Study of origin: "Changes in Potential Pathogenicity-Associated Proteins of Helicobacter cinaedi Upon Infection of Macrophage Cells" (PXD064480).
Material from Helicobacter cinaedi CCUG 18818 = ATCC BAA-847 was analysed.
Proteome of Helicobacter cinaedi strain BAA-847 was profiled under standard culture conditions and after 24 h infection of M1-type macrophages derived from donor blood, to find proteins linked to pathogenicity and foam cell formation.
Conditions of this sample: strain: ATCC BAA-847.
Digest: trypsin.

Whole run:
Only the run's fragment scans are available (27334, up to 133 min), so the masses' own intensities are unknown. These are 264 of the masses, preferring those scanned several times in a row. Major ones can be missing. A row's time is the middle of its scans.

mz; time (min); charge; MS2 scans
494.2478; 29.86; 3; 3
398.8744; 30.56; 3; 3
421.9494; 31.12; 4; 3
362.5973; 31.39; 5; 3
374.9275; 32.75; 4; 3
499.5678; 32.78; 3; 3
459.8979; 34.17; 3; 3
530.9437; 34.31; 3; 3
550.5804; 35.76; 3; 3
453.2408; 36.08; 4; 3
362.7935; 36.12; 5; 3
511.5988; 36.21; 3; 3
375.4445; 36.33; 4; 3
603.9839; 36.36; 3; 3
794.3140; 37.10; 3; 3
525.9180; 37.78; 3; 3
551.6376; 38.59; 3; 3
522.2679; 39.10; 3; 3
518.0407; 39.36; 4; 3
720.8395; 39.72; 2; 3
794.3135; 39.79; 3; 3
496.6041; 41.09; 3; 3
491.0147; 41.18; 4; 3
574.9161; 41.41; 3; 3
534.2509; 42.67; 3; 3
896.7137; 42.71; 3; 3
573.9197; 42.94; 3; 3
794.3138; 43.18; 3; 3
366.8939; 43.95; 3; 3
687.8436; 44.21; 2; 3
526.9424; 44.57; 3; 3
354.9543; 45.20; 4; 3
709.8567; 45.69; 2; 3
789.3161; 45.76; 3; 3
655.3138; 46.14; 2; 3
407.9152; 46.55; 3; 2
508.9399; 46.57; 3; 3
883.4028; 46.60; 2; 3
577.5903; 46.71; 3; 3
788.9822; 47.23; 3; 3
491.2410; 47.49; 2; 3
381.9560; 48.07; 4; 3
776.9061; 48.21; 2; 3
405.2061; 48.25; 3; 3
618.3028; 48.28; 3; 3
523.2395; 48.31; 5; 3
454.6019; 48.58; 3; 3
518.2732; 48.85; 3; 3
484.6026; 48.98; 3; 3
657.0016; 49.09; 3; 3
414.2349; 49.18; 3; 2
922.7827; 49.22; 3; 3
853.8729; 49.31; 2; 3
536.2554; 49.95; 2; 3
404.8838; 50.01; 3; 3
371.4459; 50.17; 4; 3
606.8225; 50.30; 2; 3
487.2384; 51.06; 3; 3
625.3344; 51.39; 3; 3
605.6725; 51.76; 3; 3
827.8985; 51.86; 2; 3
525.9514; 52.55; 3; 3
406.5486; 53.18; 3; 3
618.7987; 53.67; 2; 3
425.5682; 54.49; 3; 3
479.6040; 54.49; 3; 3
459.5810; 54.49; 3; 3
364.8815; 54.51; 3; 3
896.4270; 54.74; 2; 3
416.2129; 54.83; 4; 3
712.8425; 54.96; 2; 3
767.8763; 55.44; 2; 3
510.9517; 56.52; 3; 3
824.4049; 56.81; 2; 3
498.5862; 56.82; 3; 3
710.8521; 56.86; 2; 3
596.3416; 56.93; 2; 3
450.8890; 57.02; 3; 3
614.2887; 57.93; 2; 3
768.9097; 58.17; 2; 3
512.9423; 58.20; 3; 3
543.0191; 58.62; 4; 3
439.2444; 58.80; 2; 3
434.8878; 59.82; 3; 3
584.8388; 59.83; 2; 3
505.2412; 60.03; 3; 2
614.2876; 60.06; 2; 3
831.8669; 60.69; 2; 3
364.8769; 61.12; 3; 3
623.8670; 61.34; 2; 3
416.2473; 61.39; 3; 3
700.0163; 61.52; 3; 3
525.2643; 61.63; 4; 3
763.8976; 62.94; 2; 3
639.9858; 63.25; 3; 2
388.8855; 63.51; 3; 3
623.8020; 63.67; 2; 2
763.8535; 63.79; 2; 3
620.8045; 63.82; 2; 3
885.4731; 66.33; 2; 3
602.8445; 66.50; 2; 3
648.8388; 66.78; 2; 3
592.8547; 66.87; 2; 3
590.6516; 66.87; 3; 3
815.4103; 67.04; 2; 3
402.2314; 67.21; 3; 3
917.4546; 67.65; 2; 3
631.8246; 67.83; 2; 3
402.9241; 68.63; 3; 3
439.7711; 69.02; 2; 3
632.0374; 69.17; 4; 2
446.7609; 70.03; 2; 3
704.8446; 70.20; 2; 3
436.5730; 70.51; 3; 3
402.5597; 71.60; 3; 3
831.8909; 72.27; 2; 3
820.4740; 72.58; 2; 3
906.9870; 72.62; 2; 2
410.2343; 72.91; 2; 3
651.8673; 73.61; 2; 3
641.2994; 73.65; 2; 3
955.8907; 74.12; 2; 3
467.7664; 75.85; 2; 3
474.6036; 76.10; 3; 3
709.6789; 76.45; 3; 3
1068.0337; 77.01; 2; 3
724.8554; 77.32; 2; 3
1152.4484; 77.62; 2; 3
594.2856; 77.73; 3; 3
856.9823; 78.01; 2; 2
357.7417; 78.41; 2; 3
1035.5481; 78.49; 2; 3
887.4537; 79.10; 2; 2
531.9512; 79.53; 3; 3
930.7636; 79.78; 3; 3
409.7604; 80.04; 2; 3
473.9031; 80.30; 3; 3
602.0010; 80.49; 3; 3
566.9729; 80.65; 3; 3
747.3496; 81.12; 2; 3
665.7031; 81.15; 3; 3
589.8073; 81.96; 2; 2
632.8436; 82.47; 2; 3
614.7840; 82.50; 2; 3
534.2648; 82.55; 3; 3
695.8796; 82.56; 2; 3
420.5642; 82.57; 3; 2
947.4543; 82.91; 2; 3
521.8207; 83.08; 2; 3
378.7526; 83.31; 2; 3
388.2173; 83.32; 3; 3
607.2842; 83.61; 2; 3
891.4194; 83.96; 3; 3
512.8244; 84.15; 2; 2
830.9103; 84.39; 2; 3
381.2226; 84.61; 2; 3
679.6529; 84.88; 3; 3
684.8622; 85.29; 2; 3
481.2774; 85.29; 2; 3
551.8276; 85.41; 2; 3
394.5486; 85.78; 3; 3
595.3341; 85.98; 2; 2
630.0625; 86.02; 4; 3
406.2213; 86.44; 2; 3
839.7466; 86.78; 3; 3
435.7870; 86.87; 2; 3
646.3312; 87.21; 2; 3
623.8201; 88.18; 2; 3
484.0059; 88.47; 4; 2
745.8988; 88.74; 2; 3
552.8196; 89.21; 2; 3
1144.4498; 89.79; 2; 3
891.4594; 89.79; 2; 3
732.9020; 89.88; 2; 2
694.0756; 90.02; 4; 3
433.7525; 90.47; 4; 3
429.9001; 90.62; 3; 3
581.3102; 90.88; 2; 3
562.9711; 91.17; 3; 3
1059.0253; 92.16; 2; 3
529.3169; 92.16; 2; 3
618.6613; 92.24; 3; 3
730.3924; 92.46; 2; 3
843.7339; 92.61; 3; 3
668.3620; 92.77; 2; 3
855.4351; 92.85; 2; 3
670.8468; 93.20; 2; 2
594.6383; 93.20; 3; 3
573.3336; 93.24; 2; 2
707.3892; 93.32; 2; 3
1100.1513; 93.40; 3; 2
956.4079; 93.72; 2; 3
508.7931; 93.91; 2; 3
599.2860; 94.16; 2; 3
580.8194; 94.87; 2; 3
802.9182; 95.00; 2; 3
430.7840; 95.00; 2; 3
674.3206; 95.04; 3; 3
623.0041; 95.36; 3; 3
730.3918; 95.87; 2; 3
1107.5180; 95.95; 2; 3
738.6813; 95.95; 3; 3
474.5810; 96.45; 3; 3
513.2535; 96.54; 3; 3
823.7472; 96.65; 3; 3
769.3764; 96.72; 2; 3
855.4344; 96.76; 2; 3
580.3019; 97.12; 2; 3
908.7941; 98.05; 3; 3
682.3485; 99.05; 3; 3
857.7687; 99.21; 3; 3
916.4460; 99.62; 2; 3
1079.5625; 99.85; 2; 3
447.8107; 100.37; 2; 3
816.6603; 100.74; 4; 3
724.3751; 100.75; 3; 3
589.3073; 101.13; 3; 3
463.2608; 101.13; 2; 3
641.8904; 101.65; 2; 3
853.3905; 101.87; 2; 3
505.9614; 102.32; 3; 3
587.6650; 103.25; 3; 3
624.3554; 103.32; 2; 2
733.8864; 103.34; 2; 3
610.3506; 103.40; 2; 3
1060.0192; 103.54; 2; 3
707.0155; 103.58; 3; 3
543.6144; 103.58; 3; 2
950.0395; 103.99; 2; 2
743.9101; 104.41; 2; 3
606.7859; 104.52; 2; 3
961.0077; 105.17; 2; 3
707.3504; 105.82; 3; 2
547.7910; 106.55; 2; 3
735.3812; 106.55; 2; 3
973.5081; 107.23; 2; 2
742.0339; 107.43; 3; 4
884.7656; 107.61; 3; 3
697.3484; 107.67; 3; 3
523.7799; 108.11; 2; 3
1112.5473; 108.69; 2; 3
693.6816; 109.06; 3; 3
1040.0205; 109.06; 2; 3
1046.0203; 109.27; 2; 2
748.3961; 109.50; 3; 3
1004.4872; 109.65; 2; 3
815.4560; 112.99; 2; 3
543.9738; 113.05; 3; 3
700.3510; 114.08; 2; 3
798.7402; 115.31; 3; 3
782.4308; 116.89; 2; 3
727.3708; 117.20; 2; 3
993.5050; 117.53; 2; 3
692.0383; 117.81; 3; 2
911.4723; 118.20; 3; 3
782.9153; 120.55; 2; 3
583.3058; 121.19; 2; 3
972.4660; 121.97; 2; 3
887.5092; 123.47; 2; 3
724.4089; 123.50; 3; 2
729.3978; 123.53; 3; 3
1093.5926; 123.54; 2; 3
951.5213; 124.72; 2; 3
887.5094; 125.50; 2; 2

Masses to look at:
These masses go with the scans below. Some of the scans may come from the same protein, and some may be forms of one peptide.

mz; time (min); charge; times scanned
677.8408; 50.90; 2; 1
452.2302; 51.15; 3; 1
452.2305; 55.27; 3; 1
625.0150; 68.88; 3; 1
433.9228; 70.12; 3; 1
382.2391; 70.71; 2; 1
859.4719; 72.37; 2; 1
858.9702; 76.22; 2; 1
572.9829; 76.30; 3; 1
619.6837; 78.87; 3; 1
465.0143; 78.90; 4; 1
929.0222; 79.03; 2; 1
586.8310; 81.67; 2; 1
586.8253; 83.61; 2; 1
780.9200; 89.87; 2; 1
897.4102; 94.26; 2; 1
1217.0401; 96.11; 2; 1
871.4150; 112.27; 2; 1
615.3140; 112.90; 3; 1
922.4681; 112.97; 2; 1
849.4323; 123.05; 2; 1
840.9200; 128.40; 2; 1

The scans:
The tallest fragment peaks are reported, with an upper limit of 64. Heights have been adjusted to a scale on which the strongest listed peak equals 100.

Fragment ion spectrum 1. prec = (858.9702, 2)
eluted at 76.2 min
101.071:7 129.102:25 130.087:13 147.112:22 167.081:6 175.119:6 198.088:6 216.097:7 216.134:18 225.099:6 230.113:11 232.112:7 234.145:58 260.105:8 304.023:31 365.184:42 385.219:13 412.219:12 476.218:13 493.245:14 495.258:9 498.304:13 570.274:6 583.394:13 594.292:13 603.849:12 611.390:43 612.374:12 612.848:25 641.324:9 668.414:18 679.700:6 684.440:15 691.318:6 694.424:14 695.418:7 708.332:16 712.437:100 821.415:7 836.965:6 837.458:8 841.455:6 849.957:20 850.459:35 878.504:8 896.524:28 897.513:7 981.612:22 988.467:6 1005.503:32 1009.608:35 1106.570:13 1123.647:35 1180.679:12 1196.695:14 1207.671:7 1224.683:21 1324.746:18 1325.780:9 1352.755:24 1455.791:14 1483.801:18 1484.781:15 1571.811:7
Plausible peptides:
  RVEILTPSLNTQMSK, high, 99%
Source protein: Polyphosphate kinase (ppk, A0AAI8MNP2)
Fragment annotation:
imm(Q): 101.071
y1-H2O: 129.102
y1-NH3: 130.087
y1: 147.112
internal-NT-H2O: 198.088
internal-NT: 216.097
y2-H2O: 216.134
internal-TQ: 230.113
internal-QM-CO: 232.112
y2: 234.145
internal-QM: 260.105
y3: 365.184
b3: 385.219
internal-PSLN: 412.219
y4-NH3: 476.218
y4: 493.245
b4: 498.304
a5: 583.394
y5: 594.292
b11-H2O 2+: 603.849
b5: 611.390
b11 2+: 612.848
internal-PSLNTQ: 641.324
a6: 684.440
y6-NH3: 691.318
b6-H2O: 694.424
b6-NH3: 695.418
y6: 708.332
b6: 712.437
y7: 821.415
p-H2O 2+: 849.957
p-NH3 2+: 850.459
b8-H2O: 878.504
b8: 896.524
a9: 981.612
y9-NH3: 988.467
y9: 1005.503
b9: 1009.608
y10: 1106.570
b10: 1123.647
a11: 1196.695
b11-NH3: 1207.671
b11: 1224.683
b12: 1352.755
a13: 1455.791
b13: 1483.801

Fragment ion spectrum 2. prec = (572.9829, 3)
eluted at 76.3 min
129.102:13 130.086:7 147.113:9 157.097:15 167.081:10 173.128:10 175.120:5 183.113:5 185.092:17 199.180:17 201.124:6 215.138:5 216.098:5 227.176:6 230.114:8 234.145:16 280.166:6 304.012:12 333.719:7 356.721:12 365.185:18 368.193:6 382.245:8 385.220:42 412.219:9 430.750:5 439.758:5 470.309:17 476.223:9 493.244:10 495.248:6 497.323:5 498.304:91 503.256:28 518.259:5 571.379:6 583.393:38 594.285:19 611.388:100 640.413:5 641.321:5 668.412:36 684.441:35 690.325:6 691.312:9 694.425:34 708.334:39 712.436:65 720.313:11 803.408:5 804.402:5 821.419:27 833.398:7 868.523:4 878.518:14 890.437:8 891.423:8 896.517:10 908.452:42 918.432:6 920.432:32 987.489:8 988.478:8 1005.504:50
The same neutral mass as scan 1, in a different charge state and at about the same time. Recurring here: scan 1's b8, y1, y2, y3, y4, y6, y7 and y9.
Plausible peptides:
  RVEILTPSLNTQMSK, high, 99%
Source protein: Polyphosphate kinase (ppk, A0AAI8MNP2)
Fragment annotation:
y1-H2O: 129.102
y1-NH3: 130.086
y1: 147.113
internal-PS-CO: 157.097
internal-PS-H2O: 167.081
internal-SL-CO: 173.128
internal-SL-H2O: 183.113
internal-PS: 185.092
internal-IL-CO: 199.180
internal-SL: 201.124
internal-LT: 215.138
internal-NT: 216.098
internal-IL: 227.176
internal-TQ: 230.114
y2: 234.145
b6 2+: 356.721
y3: 365.185
b3-NH3: 368.193
b3: 385.220
internal-PSLN: 412.219
b8-H2O 2+: 439.758
a4: 470.309
y4-NH3: 476.223
y4: 493.244
b4: 498.304
y9 2+: 503.256
a5: 583.393
b5: 611.388
internal-PSLNTQ: 641.321
a6: 684.441
y6-H2O: 690.325
y6-NH3: 691.312
b6-H2O: 694.425
y6: 708.334
b6: 712.436
y7-H2O: 803.408
y7: 821.419
a8: 868.523
b8-H2O: 878.518
y8-H2O: 890.437
y8-NH3: 891.423
b8: 896.517
y8: 908.452
y9-H2O: 987.489
y9-NH3: 988.478
y9: 1005.504

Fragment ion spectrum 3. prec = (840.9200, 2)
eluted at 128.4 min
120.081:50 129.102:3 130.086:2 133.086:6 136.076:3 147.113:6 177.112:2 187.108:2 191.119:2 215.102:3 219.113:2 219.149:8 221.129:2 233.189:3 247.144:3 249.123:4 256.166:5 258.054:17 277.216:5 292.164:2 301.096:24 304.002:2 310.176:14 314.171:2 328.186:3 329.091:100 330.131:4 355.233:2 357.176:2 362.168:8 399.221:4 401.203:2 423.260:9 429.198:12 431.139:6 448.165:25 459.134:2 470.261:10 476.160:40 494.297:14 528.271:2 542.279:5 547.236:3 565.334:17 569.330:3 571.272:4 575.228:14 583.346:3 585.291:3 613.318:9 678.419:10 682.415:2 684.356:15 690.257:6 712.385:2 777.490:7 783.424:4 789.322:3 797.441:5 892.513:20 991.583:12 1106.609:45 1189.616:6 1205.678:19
Plausible peptides:
  C[Carbamidomethyl]N[Ammonia-loss]AFVDVDVIAALYK, medium, 75%
  another sequence or form, very low, 25%
Source protein: Polyphosphate kinase (ppk, A0AAI8MNP2), if the peptide is right
Fragment annotation:
imm(F): 120.081
y1-H2O: 129.102
y1-NH3: 130.086
imm(Y): 136.076
y1: 147.113
internal-VD-CO: 187.108
internal-AF-CO: 191.119
internal-VD: 215.102
internal-AF: 219.113
internal-FV-CO: 219.149
internal-FV: 247.144
internal-IAA: 256.166
b2: 258.054
y2-H2O: 292.164
a3: 301.096
y2: 310.176
internal-VDV: 314.171
internal-DVI: 328.186
b3: 329.091
internal-DVD: 330.131
internal-VIAA: 355.233
internal-FVD: 362.168
internal-DVIA: 399.221
y3: 423.260
internal-VDVD: 429.198
a4: 448.165
b4-NH3: 459.134
b4: 476.160
y4: 494.297
a5: 547.236
y5: 565.334
b5: 575.228
y6: 678.419
b6: 690.257
y7: 777.490
b7: 789.322
y8: 892.513
y9: 991.583
y10: 1106.609
y11: 1205.678

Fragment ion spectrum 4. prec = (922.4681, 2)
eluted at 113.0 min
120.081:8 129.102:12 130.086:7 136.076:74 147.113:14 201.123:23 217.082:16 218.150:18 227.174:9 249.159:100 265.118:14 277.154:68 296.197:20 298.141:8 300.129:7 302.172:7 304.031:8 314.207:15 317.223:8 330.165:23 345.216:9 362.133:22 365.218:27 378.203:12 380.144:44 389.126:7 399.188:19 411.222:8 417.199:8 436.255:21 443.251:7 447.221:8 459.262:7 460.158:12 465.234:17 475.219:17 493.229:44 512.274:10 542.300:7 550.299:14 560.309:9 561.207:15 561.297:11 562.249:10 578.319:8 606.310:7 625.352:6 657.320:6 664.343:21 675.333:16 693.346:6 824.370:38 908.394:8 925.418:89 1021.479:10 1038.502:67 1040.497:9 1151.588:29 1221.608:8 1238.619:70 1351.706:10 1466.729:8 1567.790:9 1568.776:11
Plausible peptides:
  IYTDISLLTC[Carbamidomethyl]NNAFAK, high, 99%
Source protein: Polyphosphate kinase (ppk, A0AAI8MNP2)
Fragment annotation:
imm(F): 120.081
y1-H2O: 129.102
y1-NH3: 130.086
imm(Y): 136.076
y1: 147.113
y2-NH3: 201.123
internal-TD: 217.082
y2: 218.150
internal-LL: 227.174
a2: 249.159
internal-YT: 265.118
b2: 277.154
internal-ISL-H2O: 296.197
internal-NNA: 300.129
internal-ISL: 314.207
internal-TDI: 330.165
internal-YTD-H2O: 362.133
y3: 365.218
b3: 378.203
internal-YTD: 380.144
internal-C[Carbamidomethyl]NN: 389.126
internal-TDIS: 417.199
y4: 436.255
internal-C[Carbamidomethyl]NNA: 460.158
a4: 465.234
b4-H2O: 475.219
b4: 493.229
y5: 550.299
a5: 578.319
b5: 606.310
y6: 664.343
b6-H2O: 675.333
b6: 693.346
y7: 824.370
y8-NH3: 908.394
y8: 925.418
y9-NH3: 1021.479
y9: 1038.502
y10: 1151.588
y11: 1238.619
y12: 1351.706
y13: 1466.729
y14: 1567.790

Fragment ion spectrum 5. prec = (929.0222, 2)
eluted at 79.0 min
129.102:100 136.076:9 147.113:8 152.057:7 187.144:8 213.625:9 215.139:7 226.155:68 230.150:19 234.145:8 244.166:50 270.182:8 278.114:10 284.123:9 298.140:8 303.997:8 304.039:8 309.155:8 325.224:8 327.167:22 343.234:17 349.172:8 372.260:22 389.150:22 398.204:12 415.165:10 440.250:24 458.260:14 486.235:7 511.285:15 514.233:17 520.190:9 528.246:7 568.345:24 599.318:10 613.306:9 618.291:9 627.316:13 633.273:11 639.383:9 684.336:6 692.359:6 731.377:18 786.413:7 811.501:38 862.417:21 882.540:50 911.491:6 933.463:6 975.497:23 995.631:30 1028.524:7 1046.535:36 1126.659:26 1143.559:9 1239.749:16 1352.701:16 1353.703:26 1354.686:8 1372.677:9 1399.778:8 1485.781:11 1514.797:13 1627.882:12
Plausible peptides:
  TKLDC[Carbamidomethyl]LMIAPTQIKPK, high, 99%
Source protein: Polyphosphate kinase (ppk, A0AAI8MNP2)
Fragment annotation:
y1-H2O: 129.102
y1: 147.113
y2-H2O: 226.155
b2: 230.150
y2: 244.166
internal-PTQ-H2O: 309.155
b3-H2O: 325.224
internal-PTQ: 327.167
b3: 343.234
y3: 372.260
internal-LDC[Carbamidomethyl]: 389.150
internal-APTQ: 398.204
b4-H2O: 440.250
b4: 458.260
internal-DC[Carbamidomethyl]LM: 520.190
internal-PTQIK: 568.345
b5: 618.291
b6: 731.377
y7: 811.501
b7: 862.417
y8: 882.540
b8: 975.497
y9: 995.631
b9-H2O: 1028.524
b9: 1046.535
y10: 1126.659
y11: 1239.749
b12-H2O: 1354.686
y12: 1399.778
b13: 1485.781
y13: 1514.797
y14: 1627.882

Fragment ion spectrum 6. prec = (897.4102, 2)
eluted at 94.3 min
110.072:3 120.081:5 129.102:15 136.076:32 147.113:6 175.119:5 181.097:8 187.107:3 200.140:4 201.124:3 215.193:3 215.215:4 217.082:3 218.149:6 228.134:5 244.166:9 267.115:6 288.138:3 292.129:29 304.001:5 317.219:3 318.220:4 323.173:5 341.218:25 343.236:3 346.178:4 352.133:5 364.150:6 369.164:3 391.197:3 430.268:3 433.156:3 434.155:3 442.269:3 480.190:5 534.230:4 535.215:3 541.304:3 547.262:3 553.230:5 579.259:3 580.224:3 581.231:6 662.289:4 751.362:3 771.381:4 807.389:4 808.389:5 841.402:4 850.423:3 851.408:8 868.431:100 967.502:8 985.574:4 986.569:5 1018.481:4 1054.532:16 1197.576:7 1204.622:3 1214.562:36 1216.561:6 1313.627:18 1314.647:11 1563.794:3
Plausible peptides: not identified

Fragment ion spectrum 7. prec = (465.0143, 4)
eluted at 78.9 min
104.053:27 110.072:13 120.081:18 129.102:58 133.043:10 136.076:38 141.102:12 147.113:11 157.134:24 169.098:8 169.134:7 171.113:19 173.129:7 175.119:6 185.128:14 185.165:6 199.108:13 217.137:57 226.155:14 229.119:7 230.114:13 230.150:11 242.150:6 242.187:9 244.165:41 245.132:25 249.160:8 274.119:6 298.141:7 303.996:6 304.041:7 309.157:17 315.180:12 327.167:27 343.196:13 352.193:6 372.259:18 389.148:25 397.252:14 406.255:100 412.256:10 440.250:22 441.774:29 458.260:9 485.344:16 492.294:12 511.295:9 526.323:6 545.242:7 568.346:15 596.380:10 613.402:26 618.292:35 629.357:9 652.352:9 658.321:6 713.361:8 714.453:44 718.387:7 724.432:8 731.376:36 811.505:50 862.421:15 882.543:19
Same neutral mass as scan 5, at another charge and at about the same time. Shared peaks include that scan's b5, b6, b7, y1, y2, y3, y7 and y8.
Plausible peptides:
  TKLDC[Carbamidomethyl]LMIAPTQIKPK, high, 99%
Source protein: Polyphosphate kinase (ppk, A0AAI8MNP2)
Fragment annotation:
imm(M): 104.053
y1-H2O: 129.102
imm(C(cam)): 133.043
internal-AP-CO: 141.102
y1: 147.113
internal-IA-CO: 157.134
internal-AP: 169.098
internal-PT-CO: 171.113
internal-IA: 185.128
internal-PT: 199.108
internal-LM-CO: 217.137
y2-H2O: 226.155
internal-LD: 229.119
internal-TQ: 230.114
b2: 230.150
internal-QI: 242.150
internal-KL: 242.187
y2: 244.165
internal-LM: 245.132
internal-PTQ-H2O: 309.157
internal-PTQ: 327.167
internal-TQI: 343.196
y3: 372.259
internal-LDC[Carbamidomethyl]: 389.148
y7-H2O 2+: 397.252
y7 2+: 406.255
b4-H2O: 440.250
y8 2+: 441.774
b4: 458.260
y4: 485.344
internal-PTQIK: 568.346
y5-NH3: 596.380
y5: 613.402
b5: 618.292
b6-H2O: 713.361
y6: 714.453
b6: 731.376
y7: 811.505
b7: 862.421
y8: 882.543

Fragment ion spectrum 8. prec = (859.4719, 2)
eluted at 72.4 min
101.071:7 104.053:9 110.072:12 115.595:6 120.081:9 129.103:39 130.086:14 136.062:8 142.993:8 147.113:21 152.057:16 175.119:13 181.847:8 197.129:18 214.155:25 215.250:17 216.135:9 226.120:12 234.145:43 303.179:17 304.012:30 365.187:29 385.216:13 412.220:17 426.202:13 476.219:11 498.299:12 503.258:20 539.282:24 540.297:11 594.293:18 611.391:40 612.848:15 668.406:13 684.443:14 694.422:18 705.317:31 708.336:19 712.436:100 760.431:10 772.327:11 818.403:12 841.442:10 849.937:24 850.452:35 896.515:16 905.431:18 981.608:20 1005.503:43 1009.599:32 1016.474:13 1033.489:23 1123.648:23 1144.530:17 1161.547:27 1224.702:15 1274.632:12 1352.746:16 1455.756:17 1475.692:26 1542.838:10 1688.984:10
Plausible peptides:
  RVEILTPSLNTQMSK picked at isotope +1, high, 99%
Source protein: Polyphosphate kinase (ppk, A0AAI8MNP2)
Fragment annotation:
imm(Q): 101.071
imm(M): 104.053
y1-H2O: 129.103
y1-NH3: 130.086
y1: 147.113
y2-H2O: 216.135
y2: 234.145
y3: 365.187
b3: 385.216
internal-PSLN: 412.220
y4-NH3: 476.219
b4: 498.299
y9 2+: 503.258
y5: 594.293
b5: 611.391
b11 2+: 612.848
a6: 684.443
b6-H2O: 694.422
y6: 708.336
b6: 712.436
p-NH3 2+: 850.452
b8: 896.515
a9: 981.608
y9: 1005.503
b9: 1009.599
b10: 1123.648
b11: 1224.702
b12: 1352.746
y14-H2O: 1542.838

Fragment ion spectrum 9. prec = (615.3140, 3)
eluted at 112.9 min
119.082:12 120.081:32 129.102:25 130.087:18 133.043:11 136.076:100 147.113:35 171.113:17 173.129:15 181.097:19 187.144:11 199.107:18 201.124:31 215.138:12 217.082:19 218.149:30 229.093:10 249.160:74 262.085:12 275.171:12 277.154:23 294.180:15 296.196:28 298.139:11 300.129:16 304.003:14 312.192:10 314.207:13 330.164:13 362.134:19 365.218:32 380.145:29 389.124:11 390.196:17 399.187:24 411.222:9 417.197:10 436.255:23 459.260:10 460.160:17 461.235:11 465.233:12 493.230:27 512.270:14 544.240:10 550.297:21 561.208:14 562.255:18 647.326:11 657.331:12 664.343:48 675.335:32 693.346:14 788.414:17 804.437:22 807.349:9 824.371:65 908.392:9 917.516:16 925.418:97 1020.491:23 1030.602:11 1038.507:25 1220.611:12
Same neutral mass as scan 4, at another charge and at about the same time. The peaks in common include scan 4's y2, y3, y4, y5, y6, y7, y8 and y9.
Plausible peptides:
  IYTDISLLTC[Carbamidomethyl]NNAFAK, high, 99%
Source protein: Polyphosphate kinase (ppk, A0AAI8MNP2)
Fragment annotation:
imm(F): 120.081
y1-H2O: 129.102
y1-NH3: 130.087
imm(C(cam)): 133.043
imm(Y): 136.076
y1: 147.113
internal-LT-CO: 187.144
y2-NH3: 201.124
internal-LT: 215.138
internal-TD: 217.082
y2: 218.149
internal-NN: 229.093
a2: 249.160
internal-TC[Carbamidomethyl]: 262.085
b2: 277.154
internal-ISL-H2O: 296.196
internal-NNA: 300.129
internal-ISL: 314.207
internal-TDI: 330.164
internal-YTD-H2O: 362.134
y3: 365.218
internal-YTD: 380.145
internal-C[Carbamidomethyl]NN: 389.124
internal-TDIS: 417.197
y4: 436.255
internal-C[Carbamidomethyl]NNA: 460.160
a4: 465.233
b4: 493.230
y5: 550.297
y6: 664.343
b6-H2O: 675.335
b6: 693.346
b7-H2O: 788.414
y7-NH3: 807.349
y7: 824.371
y8-NH3: 908.392
y8: 925.418
y9-H2O: 1020.491
y9: 1038.507
y11-H2O: 1220.611

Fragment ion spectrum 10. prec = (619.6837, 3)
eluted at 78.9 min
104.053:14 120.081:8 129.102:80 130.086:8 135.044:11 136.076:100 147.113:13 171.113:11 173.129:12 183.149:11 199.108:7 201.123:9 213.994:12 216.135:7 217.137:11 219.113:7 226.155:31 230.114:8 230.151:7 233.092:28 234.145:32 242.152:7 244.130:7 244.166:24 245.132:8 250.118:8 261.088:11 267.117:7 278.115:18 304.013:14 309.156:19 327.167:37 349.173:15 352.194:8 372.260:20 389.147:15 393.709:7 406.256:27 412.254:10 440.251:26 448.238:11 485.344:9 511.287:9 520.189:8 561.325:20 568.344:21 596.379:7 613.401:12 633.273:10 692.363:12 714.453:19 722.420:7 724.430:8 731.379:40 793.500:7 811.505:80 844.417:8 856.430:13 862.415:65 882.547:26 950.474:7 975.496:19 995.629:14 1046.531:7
Same neutral mass as scan 5, at another charge and at about the same time. Shared peaks include scan 5's b8, b9, y1, y2, y3, y7, y8 and y9.
Plausible peptides:
  TKLDC[Carbamidomethyl]LMIAPTQIKPK, high, 99%
Source protein: Polyphosphate kinase (ppk, A0AAI8MNP2)
Fragment annotation:
imm(M): 104.053
y1-H2O: 129.102
y1-NH3: 130.086
y1: 147.113
y2-H2O: 226.155
b2: 230.151
y2: 244.166
internal-PTQ-H2O: 309.156
internal-PTQ: 327.167
y3: 372.260
internal-LDC[Carbamidomethyl]: 389.147
y7 2+: 406.256
b4-H2O: 440.251
y4: 485.344
internal-DC[Carbamidomethyl]LM: 520.189
internal-PTQIK: 568.344
y5-NH3: 596.379
y5: 613.401
y6: 714.453
b6: 731.379
y7-H2O: 793.500
y7: 811.505
b7-H2O: 844.417
b7: 862.415
y8: 882.547
b8: 975.496
y9: 995.629
b9: 1046.531
Likely also present: YNPKPIGTGAYMLVDSK [z=3] - y2 234.145, b2 278.115, y3 349.173, y4 448.238, y5 561.325, y6 692.363

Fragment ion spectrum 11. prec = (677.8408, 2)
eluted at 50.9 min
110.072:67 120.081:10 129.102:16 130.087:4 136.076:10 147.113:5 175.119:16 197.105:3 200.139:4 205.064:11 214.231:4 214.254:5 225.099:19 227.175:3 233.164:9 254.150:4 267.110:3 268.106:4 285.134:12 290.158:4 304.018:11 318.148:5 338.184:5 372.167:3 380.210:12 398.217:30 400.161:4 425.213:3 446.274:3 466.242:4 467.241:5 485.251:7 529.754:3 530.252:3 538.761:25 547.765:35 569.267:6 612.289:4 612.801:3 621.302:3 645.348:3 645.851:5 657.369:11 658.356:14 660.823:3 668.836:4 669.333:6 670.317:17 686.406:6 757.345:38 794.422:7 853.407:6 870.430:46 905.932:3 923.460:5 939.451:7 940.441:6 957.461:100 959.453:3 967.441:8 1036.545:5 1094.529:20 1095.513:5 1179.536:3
Plausible peptides:
  LFHSLSTGSSYR, high, 99%
Source protein: Polyphosphate kinase (ppk, A0AAI8MNP2)
Fragment annotation:
imm(H): 110.072
imm(F): 120.081
imm(Y): 136.076
y1: 175.119
internal-HS-CO: 197.105
internal-HS: 225.099
a2: 233.164
internal-FH: 285.134
y2: 338.184
internal-FHS: 372.167
b3-H2O: 380.210
b3: 398.217
y3: 425.213
b4-H2O: 467.241
b4: 485.251
y10-H2O 2+: 538.761
y10 2+: 547.765
y5: 569.267
y11-H2O 2+: 612.289
y11 2+: 621.302
p-H2O 2+: 668.836
p-NH3 2+: 669.333
y6: 670.317
y7: 757.345
y8-NH3: 853.407
y8: 870.430
y9-H2O: 939.451
y9-NH3: 940.441
y9: 957.461
y10: 1094.529

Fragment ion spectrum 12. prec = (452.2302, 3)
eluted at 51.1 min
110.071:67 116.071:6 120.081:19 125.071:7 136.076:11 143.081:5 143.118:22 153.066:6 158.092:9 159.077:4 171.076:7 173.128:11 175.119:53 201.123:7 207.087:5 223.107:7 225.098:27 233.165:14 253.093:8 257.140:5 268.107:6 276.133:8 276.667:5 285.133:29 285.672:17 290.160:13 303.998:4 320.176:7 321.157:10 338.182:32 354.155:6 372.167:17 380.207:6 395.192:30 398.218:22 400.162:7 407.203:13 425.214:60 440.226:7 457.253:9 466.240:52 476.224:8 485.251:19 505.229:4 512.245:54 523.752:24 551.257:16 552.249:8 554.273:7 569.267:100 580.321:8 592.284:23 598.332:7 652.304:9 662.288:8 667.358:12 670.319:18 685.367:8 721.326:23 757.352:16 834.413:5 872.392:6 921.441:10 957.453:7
Same neutral mass as scan 11, at another charge and at about the same time. Shared peaks include that scan's b4, y1, y2, y3, y5, y6, y7 and y9.
Plausible peptides:
  LFHSLSTGSSYR, high, 99%
Source protein: Polyphosphate kinase (ppk, A0AAI8MNP2)
Fragment annotation:
imm(H): 110.071
imm(F): 120.081
imm(Y): 136.076
y1-NH3: 158.092
internal-TG: 159.077
internal-SL-CO: 173.128
y1: 175.119
internal-SL: 201.123
internal-HS-H2O: 207.087
internal-HS: 225.098
a2: 233.165
y5-H2O 2+: 276.133
y5 2+: 285.133
y2-NH3: 321.157
y2: 338.182
internal-FHS-H2O: 354.155
internal-FHS: 372.167
b3-H2O: 380.207
b3: 398.218
y3-H2O: 407.203
y3: 425.214
a4: 457.253
b4: 485.251
y4: 512.245
y5-H2O: 551.257
y5-NH3: 552.249
y5: 569.267
b5-H2O: 580.321
b5: 598.332
y6-H2O: 652.304
b6-H2O: 667.358
y6: 670.319
b6: 685.367
y7: 757.352
y9: 957.453

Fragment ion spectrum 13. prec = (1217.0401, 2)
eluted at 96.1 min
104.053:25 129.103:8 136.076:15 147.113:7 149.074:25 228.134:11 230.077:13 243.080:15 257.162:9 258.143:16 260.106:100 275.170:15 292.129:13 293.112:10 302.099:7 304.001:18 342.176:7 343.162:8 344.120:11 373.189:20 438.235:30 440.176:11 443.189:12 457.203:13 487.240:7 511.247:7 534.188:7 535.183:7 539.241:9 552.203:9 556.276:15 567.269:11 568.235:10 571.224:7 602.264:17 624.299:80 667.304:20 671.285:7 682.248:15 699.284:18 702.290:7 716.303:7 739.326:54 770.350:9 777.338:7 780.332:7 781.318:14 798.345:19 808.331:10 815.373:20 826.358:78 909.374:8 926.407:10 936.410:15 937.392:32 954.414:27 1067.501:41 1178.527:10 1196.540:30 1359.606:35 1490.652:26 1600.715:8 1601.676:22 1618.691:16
Plausible peptides:
  MQLNDNVQMYELQSN[Deamidated]GEYQK, high, 99%
Source protein: Polyphosphate kinase (ppk, A0AAI8MNP2)
Fragment annotation:
imm(M): 104.053
y1-H2O: 129.103
imm(Y): 136.076
y1: 147.113
internal-LN: 228.134
internal-ND: 230.077
b2-NH3: 243.080
y2-H2O: 257.162
y2-NH3: 258.143
b2: 260.106
y2: 275.170
internal-YQ: 292.129
internal-YE: 293.112
internal-N[Deamidated]GE: 302.099
internal-NVQ: 342.176
internal-LND: 343.162
internal-NDN: 344.120
b3: 373.189
y3: 438.235
internal-NDNV: 443.189
internal-LNDN: 457.203
b4: 487.240
y4: 567.269
b5: 602.264
y5: 624.299
b6-NH3: 699.284
b6: 716.303
y6: 739.326
b7-NH3: 798.345
b7: 815.373
y7: 826.358
b8-NH3: 926.407
y8-H2O: 936.410
y8-NH3: 937.392
y8: 954.414
y9: 1067.501
y10-H2O: 1178.527
y10: 1196.540
y11: 1359.606
y12: 1490.652
y13-H2O: 1600.715
y13-NH3: 1601.676
y13: 1618.691

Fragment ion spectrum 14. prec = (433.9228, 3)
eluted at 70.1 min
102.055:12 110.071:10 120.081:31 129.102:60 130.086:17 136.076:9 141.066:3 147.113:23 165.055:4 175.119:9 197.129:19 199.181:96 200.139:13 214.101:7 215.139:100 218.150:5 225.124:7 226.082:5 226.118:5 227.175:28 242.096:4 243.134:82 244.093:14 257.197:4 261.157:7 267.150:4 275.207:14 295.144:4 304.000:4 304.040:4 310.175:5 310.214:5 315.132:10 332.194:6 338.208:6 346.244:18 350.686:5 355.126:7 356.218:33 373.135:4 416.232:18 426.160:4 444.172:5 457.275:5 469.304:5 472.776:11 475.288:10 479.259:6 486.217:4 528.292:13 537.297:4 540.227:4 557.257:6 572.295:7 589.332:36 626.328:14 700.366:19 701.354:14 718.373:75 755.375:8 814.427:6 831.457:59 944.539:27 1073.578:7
Plausible peptides:
  ILELIENEAKK, high, 99%
Source protein: Polyphosphate kinase (ppk, A0AAI8MNP2)
Fragment annotation:
imm(E): 102.055
y1-H2O: 129.102
y1-NH3: 130.086
y1: 147.113
a2: 199.181
internal-AK: 200.139
internal-LE-CO: 215.139
internal-LE-H2O: 225.124
internal-EN-H2O: 226.082
b2: 227.175
internal-LE: 243.134
internal-EN: 244.093
y2-H2O: 257.197
y2: 275.207
internal-NEA: 315.132
b3-H2O: 338.208
y3: 346.244
y6-H2O 2+: 350.686
internal-ENE-H2O: 355.126
b3: 356.218
internal-ENE: 373.135
y7 2+: 416.232
internal-ENEA: 444.172
y4-H2O: 457.275
b4: 469.304
y8 2+: 472.776
y4: 475.288
internal-IENE: 486.217
y9-H2O 2+: 528.292
y9 2+: 537.297
y5: 589.332
y6-H2O: 700.366
y6-NH3: 701.354
y6: 718.373
y7-NH3: 814.427
y7: 831.457
y8: 944.539
y9: 1073.578

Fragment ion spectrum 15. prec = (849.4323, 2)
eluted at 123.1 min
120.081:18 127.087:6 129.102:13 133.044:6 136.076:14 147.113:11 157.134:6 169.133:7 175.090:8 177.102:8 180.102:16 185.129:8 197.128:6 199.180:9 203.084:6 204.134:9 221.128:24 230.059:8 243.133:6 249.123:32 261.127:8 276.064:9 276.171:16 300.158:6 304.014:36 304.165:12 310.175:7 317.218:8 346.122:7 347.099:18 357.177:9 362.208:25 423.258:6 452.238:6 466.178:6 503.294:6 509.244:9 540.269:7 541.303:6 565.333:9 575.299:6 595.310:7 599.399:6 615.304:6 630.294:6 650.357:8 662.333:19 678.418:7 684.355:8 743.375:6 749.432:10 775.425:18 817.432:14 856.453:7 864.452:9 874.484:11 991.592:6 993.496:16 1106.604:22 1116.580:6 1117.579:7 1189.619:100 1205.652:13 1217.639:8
Plausible peptides:
  C[Carbamidomethyl]NAFVDVDVIAALYK, fairly high, 90%
Source protein: Polyphosphate kinase (ppk, A0AAI8MNP2)
Fragment annotation:
imm(F): 120.081
y1-H2O: 129.102
a1: 133.044
imm(Y): 136.076
y1: 147.113
y2: 310.175
b3: 346.122
y3: 423.258
y5: 565.333
y6: 678.418
y9: 991.592
y10: 1106.604

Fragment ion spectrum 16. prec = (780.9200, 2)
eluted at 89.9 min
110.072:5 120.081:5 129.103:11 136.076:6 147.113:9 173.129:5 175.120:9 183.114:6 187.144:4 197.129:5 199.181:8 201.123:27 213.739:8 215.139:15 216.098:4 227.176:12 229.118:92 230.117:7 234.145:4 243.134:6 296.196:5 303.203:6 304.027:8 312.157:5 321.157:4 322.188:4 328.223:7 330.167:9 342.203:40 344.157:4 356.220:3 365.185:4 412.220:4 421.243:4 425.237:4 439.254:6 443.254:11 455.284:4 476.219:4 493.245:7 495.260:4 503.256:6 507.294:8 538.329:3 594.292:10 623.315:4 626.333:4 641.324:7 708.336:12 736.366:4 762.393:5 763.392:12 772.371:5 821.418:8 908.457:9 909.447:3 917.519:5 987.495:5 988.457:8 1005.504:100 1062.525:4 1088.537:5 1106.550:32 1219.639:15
Compared with scan 1, the neutral mass is about 156.10 Da lighter. Shared peaks include that scan's y2, y3, y4, y5, y6, y7, y9 and y10. Moved by the same mass: that scan's b3 to 229.118 (b2 here), b4 to 342.203 (b3 here), b5 to 455.284 (b4 here).
Plausible peptides:
  VEILTPSLNTQMSK, high, 99%
Source protein: Polyphosphate kinase (ppk, A0AAI8MNP2)
Fragment annotation:
y1-H2O: 129.103
y1: 147.113
internal-LT-CO: 187.144
internal-LT-H2O: 197.129
internal-IL-CO: 199.181
a2: 201.123
internal-LT: 215.139
internal-NT: 216.098
internal-IL: 227.176
b2: 229.118
y2: 234.145
internal-EI: 243.134
internal-ILT: 328.223
b3: 342.203
internal-NTQ: 344.157
internal-EIL: 356.220
y3: 365.185
internal-PSLN: 412.220
b4: 455.284
y4-NH3: 476.219
y4: 493.245
y9 2+: 503.256
b5-H2O: 538.329
y5: 594.292
internal-PSLNTQ: 641.324
y6: 708.336
y7: 821.418
y8: 908.457
y9-H2O: 987.495
y9: 1005.504
y10-H2O: 1088.537
y10: 1106.550
y11: 1219.639

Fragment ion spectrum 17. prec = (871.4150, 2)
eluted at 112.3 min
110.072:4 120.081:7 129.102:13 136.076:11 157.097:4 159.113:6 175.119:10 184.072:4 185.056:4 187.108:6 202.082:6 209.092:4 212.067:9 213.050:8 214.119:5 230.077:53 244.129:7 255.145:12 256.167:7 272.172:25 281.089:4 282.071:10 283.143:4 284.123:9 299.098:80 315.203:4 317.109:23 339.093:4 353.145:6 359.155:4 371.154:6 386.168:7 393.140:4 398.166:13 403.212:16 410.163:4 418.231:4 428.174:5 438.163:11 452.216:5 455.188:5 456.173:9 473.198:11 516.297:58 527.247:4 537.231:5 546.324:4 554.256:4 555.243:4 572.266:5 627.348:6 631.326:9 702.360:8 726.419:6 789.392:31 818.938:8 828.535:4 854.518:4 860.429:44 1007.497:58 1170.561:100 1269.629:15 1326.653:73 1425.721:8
Plausible peptides:
  NDSVGVYFASADIMPR, high, 99%
Source protein: Polyphosphate kinase (ppk, A0AAI8MNP2)
Fragment annotation:
imm(F): 120.081
internal-VG-CO: 129.102
imm(Y): 136.076
internal-VG: 157.097
internal-SV-CO: 159.113
y1: 175.119
internal-SV: 187.108
a2: 202.082
b2-H2O: 212.067
b2-NH3: 213.050
b2: 230.077
internal-SVG: 244.129
y2-NH3: 255.145
internal-VGV: 256.167
y2: 272.172
b3-H2O: 299.098
b3: 317.109
internal-DSVG: 359.155
b4-H2O: 398.166
y3: 403.212
b5-H2O: 455.188
b5-NH3: 456.173
b5: 473.198
y4: 516.297
b6-H2O: 554.256
b6-NH3: 555.243
b6: 572.266
y5: 631.326
y6: 702.360
y7: 789.392
y8: 860.429
y9: 1007.497
y10: 1170.561
y11: 1269.629
y12: 1326.653
y13: 1425.721

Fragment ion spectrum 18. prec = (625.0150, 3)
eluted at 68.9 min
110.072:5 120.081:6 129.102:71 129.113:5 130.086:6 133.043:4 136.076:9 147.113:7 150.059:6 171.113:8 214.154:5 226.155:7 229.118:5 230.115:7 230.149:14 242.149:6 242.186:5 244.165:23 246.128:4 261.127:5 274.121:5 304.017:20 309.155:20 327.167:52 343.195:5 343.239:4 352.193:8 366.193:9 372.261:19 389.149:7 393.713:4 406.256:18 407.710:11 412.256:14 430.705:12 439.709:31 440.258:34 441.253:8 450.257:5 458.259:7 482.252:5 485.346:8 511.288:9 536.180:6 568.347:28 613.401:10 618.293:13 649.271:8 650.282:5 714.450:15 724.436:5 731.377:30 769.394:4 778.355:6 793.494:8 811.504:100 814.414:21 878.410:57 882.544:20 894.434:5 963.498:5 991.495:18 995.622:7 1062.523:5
Against scan 5, this peptide measures about 15.99 Da heavier. The peaks in common include that scan's b5, b6, y1, y2, y3, y7, y8 and y9. Moved by the same mass: scan 5's b7 to 878.410, b8 to 991.495, b9 to 1062.523.
Plausible peptides:
  TKLDC[Carbamidomethyl]LM[Oxidation]IAPTQIKPK, high, 99%
Source protein: Polyphosphate kinase (ppk, A0AAI8MNP2)
Fragment annotation:
y1-H2O: 129.102
y1-NH3: 130.086
imm(C(cam)): 133.043
y1: 147.113
internal-QI-CO: 214.154
y2-H2O: 226.155
internal-LD: 229.118
internal-TQ: 230.115
b2: 230.149
internal-QI: 242.149
internal-KL: 242.186
y2: 244.165
internal-C[Carbamidomethyl]L-CO: 246.128
internal-LM[Oxidation]: 261.127
internal-C[Carbamidomethyl]L: 274.121
internal-PTQ-H2O: 309.155
internal-PTQ: 327.167
internal-TQI: 343.195
b3: 343.239
b6 2+: 366.193
y3: 372.261
internal-LDC[Carbamidomethyl]: 389.149
y7 2+: 406.256
b7-H2O 2+: 430.705
b7 2+: 439.709
b4: 458.259
y4: 485.346
internal-PTQIK: 568.347
y5: 613.401
b5: 618.293
y6: 714.450
b6: 731.377
y7-H2O: 793.494
y7: 811.504
b7-CH4SO: 814.414
b7: 878.410
y8: 882.544
a8: 963.498
b8: 991.495
y9: 995.622
b9: 1062.523

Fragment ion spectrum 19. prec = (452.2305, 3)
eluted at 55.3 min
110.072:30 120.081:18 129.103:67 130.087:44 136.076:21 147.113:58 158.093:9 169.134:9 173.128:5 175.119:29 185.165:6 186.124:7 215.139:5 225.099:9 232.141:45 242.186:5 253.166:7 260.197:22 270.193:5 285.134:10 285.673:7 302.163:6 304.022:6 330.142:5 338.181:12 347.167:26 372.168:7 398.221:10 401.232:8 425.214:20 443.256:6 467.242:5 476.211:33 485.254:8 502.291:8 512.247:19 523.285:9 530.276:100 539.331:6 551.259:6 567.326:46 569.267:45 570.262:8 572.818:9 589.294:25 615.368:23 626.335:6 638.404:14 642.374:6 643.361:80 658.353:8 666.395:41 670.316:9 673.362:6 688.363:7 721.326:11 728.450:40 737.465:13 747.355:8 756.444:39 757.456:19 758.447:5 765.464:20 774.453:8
The same precursor as scan 12, but 4 min later. Recurring here: that scan's b4, y1, y2, y3, y4, y5, y5 2+ and y6.
Plausible peptides:
  LFHSLSTGSSYR, high, 99%
Source protein: Polyphosphate kinase (ppk, A0AAI8MNP2)
Fragment annotation:
imm(H): 110.072
imm(F): 120.081
imm(Y): 136.076
y1-NH3: 158.093
y1: 175.119
y5 2+: 285.134
y2: 338.181
internal-FHS: 372.168
b3: 398.221
y3: 425.214
b4-H2O: 467.242
b4: 485.254
y4: 512.247
y5-H2O: 551.259
y5: 569.267
y6: 670.316

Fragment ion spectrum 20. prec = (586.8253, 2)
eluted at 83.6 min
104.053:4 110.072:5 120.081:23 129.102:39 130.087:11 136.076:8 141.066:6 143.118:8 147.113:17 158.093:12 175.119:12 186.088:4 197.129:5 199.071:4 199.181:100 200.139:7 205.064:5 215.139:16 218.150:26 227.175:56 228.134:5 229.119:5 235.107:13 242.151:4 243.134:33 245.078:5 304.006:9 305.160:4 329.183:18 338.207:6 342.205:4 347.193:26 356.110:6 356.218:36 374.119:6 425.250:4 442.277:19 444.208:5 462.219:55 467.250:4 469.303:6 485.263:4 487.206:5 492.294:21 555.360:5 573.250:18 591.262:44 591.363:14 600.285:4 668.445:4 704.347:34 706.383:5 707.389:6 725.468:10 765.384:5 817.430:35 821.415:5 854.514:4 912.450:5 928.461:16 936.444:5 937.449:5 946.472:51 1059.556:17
Relative to scan 14, this peptide measures about 127.11 Da lighter. The peaks in common include scan 14's b2, b3, b4 and y1. Shifted by that mass: that scan's y5 to 462.219 (y4 here), y6 to 591.262 (y5 here), y7 to 704.347 (y6 here), y8 to 817.430 (y7 here), y9 to 946.472 (y8 here).
Plausible peptides:
  ILELIEN[Deamidated]EAK, high, 99%
Source protein: Polyphosphate kinase (ppk, A0AAI8MNP2)
Fragment annotation:
y1-H2O: 129.102
y1-NH3: 130.087
y1: 147.113
a2: 199.181
y2-H2O: 200.139
internal-LE-CO: 215.139
y2: 218.150
b2: 227.175
internal-LE: 243.134
internal-EN[Deamidated]: 245.078
y3-H2O: 329.183
b3-H2O: 338.207
y3: 347.193
internal-EN[Deamidated]E-H2O: 356.110
b3: 356.218
internal-EN[Deamidated]E: 374.119
y4-H2O: 444.208
y4: 462.219
b4: 469.303
internal-ELIE: 485.263
internal-IEN[Deamidated]E: 487.206
y5-H2O: 573.250
y5: 591.262
y6: 704.347
y7: 817.430
y8-H2O: 928.461
y8: 946.472
y9: 1059.556

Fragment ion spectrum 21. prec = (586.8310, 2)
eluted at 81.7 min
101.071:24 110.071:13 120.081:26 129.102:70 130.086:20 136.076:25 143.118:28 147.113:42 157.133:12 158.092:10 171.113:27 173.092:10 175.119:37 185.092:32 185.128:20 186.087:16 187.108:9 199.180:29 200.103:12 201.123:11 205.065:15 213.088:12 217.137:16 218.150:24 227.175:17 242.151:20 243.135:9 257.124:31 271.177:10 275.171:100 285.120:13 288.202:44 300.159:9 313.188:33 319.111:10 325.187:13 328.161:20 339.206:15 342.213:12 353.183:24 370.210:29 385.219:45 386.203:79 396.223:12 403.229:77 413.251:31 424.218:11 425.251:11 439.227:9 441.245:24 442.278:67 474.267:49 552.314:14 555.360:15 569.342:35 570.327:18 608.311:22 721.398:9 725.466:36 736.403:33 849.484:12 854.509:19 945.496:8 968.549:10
Plausible peptides: no peptide assigned

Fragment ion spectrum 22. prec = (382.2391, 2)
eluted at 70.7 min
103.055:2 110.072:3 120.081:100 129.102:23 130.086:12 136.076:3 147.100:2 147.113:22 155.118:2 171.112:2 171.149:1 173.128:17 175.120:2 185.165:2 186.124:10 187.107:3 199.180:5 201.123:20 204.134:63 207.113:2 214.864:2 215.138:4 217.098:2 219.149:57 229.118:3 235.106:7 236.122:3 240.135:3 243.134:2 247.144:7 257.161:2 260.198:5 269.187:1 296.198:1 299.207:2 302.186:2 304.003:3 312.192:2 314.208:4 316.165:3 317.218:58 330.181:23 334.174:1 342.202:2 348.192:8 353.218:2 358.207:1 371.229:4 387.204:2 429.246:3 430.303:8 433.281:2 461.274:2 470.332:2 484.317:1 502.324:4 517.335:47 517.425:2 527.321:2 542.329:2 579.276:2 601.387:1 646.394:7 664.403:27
Plausible peptides:
  VFSIIGK, high, 99%
Source protein: Polyphosphate kinase (ppk, A0AAI8MNP2)
Fragment annotation:
imm(F): 120.081
y1-H2O: 129.102
y1-NH3: 130.086
y1: 147.113
internal-IG: 171.112
internal-SI-CO: 173.128
y2-H2O: 186.124
y2-NH3: 187.107
internal-SI: 201.123
y2: 204.134
internal-FS-CO: 207.113
internal-FS-H2O: 217.098
a2: 219.149
internal-FS: 235.106
b2: 247.144
internal-SII-H2O: 296.198
y3-H2O: 299.207
internal-SII: 314.208
b3-H2O: 316.165
y3: 317.218
internal-FSI-H2O: 330.181
b3: 334.174
internal-FSI: 348.192
internal-SIIG: 371.229
b4-H2O: 429.246
y4: 430.303
internal-FSII: 461.274
y5: 517.335
b5-H2O: 542.329
y6-H2O: 646.394
y6: 664.403

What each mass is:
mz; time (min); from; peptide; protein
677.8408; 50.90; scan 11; LFHSLSTGSSYR; ppk
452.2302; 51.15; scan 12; LFHSLSTGSSYR; ppk
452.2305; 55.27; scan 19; LFHSLSTGSSYR; ppk
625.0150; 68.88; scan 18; TKLDC[Carbamidomethyl]LM[Oxidation]IAPTQIKPK; ppk
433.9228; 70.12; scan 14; ILELIENEAKK; ppk
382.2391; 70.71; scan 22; VFSIIGK; ppk
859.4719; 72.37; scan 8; RVEILTPSLNTQMSK picked at isotope +1; ppk
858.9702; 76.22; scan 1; RVEILTPSLNTQMSK; ppk
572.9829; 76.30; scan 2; RVEILTPSLNTQMSK; ppk
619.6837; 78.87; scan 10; TKLDC[Carbamidomethyl]LMIAPTQIKPK; ppk
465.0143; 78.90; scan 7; TKLDC[Carbamidomethyl]LMIAPTQIKPK; ppk
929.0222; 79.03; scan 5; TKLDC[Carbamidomethyl]LMIAPTQIKPK; ppk
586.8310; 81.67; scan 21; unlabelled; -
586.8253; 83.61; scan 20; ILELIEN[Deamidated]EAK; ppk
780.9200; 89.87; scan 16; VEILTPSLNTQMSK; ppk
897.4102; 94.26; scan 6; unlabelled; -
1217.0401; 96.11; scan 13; MQLNDNVQMYELQSN[Deamidated]GEYQK; ppk
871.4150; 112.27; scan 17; NDSVGVYFASADIMPR; ppk
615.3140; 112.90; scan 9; IYTDISLLTC[Carbamidomethyl]NNAFAK; ppk
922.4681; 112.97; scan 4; IYTDISLLTC[Carbamidomethyl]NNAFAK; ppk
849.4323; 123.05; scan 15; C[Carbamidomethyl]NAFVDVDVIAALYK; ppk
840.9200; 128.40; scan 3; C[Carbamidomethyl]N[Ammonia-loss]AFVDVDVIAALYK (uncertain); ppk, if the peptide is right

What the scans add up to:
- Scans 1, 2, 4, 5, 7, 8, 9, 10, 11, 12, 13, 14, 15, 16, 17, 18, 19, 20 and 22: 11 peptides of Polyphosphate kinase (ppk, A0AAI8MNP2). These scans cover residues 460-475, 480-518, 528-542, 573-579, 591-606, 611-625 and 633-652 of its 697 residues. Scan 3 may belong here too.